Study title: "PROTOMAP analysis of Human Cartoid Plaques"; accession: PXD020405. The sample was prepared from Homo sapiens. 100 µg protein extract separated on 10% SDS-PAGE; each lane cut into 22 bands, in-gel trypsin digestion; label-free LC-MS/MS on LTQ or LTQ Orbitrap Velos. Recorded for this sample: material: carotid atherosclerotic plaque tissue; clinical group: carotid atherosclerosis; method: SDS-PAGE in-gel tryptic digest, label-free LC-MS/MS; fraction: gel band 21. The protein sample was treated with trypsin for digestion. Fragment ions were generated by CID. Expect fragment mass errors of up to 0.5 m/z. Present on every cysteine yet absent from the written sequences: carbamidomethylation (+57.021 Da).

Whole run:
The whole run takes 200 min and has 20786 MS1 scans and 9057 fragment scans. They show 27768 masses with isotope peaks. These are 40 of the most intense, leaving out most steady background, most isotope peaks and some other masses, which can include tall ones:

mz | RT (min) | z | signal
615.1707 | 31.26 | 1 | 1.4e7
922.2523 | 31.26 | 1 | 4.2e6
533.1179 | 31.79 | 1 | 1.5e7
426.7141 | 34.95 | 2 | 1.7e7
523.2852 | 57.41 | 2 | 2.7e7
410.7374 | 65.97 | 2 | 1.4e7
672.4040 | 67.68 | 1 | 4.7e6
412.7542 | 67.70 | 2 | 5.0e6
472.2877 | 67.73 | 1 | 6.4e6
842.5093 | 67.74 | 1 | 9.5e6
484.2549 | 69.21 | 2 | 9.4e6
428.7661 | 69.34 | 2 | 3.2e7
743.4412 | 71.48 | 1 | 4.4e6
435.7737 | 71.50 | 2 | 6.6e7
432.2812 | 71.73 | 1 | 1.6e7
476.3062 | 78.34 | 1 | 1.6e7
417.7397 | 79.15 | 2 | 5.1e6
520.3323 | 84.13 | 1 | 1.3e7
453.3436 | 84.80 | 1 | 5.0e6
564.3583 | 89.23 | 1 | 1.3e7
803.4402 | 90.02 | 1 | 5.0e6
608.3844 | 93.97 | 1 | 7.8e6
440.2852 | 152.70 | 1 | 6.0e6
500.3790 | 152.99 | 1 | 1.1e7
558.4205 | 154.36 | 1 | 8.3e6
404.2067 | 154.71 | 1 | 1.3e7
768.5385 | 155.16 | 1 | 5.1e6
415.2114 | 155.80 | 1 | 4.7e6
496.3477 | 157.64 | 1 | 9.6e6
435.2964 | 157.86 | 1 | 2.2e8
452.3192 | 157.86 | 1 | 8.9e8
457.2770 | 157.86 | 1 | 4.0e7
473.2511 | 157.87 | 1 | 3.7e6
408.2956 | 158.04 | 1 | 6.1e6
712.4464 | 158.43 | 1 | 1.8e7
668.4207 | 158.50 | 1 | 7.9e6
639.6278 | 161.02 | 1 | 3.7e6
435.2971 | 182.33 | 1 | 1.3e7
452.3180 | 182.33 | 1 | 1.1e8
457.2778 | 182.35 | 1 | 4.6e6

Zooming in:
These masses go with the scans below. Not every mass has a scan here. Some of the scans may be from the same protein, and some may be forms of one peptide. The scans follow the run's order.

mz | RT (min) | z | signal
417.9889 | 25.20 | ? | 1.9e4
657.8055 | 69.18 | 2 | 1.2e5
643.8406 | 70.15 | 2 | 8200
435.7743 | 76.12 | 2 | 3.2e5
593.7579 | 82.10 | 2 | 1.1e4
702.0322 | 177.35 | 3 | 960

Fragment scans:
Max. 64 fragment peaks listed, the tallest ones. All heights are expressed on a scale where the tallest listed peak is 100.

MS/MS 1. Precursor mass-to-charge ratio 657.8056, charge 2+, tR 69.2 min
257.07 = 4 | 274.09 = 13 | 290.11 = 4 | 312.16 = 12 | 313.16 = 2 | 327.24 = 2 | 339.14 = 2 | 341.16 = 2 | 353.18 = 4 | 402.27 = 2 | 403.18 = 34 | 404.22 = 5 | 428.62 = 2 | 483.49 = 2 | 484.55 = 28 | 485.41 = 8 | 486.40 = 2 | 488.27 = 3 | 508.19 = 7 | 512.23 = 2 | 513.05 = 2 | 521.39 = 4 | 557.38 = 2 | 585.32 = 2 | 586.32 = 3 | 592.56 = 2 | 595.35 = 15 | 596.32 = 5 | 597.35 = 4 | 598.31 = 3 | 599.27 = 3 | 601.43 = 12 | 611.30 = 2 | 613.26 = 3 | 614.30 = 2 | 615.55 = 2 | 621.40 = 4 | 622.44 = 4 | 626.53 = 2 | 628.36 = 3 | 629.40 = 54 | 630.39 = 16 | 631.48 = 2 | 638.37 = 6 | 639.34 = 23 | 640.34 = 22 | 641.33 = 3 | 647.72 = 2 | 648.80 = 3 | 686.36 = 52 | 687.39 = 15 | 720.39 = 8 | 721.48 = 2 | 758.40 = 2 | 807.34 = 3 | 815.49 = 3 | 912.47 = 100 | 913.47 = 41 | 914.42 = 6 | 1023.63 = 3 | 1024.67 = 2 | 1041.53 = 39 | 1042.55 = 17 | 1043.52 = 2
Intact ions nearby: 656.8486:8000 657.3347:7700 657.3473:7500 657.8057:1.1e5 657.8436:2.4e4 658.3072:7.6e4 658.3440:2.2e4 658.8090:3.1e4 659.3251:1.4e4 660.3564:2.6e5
Hits: {"ICEPGYSPTYK": "confident"}
From: Cathepsin B (CTSB, P07858)
Peak annotations: 274.09 (b2), 403.18 (b3), 404.22 (b3 13C), 508.19 (y4), 521.39 (y9++), 595.35 (y5), 596.32 (y5 13C), 601.43 (y10++), 648.80 (p-H2O++), 720.39 (b6), 721.48 (b6 13C), 807.34 (b7), 815.49 (y7), 912.47 (y8), 913.47 (y8 13C), 1041.53 (y9), 1042.55 (y9 13C)

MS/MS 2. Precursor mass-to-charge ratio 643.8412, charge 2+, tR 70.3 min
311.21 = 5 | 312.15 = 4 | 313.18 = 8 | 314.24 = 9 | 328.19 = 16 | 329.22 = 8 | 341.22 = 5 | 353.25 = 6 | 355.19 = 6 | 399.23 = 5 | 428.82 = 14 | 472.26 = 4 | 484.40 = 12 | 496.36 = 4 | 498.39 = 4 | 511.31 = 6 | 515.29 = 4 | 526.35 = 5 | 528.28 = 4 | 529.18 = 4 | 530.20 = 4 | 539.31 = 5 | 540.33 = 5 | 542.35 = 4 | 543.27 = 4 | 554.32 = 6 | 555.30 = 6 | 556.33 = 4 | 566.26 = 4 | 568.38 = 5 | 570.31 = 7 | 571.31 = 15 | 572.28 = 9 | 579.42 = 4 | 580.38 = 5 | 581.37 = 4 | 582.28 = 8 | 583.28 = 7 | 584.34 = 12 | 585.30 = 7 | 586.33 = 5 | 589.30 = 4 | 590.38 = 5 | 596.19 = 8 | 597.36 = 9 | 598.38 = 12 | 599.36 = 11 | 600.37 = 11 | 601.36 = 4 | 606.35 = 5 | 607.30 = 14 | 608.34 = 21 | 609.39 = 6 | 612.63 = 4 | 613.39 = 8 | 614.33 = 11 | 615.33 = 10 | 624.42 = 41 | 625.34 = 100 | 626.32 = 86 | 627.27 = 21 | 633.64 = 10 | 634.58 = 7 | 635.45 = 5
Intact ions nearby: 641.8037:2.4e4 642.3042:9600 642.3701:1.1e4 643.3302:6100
Hits: no reliable match

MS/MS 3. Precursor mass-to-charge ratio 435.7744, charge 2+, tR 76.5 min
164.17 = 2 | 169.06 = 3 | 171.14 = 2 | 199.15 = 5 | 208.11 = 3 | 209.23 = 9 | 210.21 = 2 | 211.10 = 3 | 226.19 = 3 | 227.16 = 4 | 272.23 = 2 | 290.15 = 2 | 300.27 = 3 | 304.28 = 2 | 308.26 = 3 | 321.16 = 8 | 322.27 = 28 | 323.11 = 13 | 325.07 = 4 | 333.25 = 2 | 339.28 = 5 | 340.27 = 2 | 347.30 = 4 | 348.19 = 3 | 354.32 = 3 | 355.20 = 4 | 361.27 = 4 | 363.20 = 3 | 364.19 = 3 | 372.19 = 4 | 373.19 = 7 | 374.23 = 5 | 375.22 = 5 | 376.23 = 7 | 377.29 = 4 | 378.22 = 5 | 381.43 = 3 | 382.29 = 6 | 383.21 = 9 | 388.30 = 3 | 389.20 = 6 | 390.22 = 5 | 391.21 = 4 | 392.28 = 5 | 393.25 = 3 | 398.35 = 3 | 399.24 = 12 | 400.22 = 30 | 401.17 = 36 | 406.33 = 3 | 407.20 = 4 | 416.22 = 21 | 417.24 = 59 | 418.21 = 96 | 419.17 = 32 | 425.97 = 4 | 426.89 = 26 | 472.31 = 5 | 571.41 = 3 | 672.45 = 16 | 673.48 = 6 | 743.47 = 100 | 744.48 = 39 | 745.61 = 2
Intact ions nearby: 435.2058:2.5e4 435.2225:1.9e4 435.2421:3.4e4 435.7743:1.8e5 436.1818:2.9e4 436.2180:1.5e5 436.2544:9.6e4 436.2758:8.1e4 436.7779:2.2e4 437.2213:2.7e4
Hits: no peptide assigned

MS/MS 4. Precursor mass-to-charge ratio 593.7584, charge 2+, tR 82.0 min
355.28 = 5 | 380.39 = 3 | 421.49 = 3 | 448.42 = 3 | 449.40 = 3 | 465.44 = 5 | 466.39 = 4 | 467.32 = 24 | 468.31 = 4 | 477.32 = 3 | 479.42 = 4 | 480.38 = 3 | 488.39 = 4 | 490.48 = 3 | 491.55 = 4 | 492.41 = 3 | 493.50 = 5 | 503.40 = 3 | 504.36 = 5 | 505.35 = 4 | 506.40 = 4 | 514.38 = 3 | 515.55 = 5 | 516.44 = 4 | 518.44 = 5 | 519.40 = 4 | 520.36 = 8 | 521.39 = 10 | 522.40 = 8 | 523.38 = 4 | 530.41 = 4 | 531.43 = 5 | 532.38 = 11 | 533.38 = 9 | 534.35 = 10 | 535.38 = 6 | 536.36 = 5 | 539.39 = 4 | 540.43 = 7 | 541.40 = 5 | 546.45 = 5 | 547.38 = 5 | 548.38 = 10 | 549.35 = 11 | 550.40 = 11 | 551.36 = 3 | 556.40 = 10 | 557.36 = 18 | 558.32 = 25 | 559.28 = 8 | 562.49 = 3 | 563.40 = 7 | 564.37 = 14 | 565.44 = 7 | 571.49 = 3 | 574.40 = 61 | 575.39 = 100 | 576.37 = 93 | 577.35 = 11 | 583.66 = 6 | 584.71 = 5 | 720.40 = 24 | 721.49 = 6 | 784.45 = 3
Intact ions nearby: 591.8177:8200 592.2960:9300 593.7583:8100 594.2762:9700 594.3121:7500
Hits: {"ICEPGYSPTY": "unlikely"}
From: Cathepsin B (CTSB, P07858), if the peptide is right
Peak annotations: 380.39 (y3), 467.32 (y4), 468.31 (y4 13C), 539.39 (b5-H2O), 557.36 (b5), 720.40 (b6), 721.49 (b6 13C), 784.45 (y7)

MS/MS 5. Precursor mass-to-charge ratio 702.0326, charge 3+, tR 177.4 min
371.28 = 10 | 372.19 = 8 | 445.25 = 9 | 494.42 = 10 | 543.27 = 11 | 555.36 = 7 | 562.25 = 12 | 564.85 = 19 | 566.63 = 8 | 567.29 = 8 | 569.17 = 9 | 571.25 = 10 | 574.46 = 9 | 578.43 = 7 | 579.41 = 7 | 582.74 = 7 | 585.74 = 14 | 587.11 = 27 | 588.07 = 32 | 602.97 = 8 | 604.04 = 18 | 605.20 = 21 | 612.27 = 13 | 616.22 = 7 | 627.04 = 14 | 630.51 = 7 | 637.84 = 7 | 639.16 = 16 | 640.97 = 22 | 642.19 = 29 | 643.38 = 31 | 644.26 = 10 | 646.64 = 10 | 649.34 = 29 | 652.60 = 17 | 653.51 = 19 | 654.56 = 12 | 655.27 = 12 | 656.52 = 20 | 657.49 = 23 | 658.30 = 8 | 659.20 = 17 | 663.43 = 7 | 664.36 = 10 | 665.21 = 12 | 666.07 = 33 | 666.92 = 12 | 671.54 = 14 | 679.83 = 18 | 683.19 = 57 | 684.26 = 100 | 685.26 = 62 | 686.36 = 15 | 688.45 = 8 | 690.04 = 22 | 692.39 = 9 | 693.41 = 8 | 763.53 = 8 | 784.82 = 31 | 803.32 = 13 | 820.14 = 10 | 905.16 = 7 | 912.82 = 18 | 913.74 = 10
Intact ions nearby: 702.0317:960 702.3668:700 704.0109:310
Hits: unknown

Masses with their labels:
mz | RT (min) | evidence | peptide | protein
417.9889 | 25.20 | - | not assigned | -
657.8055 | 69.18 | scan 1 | ICEPGYSPTYK | CTSB
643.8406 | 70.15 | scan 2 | not assigned | -
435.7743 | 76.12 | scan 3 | not assigned | -
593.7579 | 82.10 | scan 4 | ICEPGYSPTY (only a guess) | CTSB, if the peptide is right
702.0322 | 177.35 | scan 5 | not assigned | -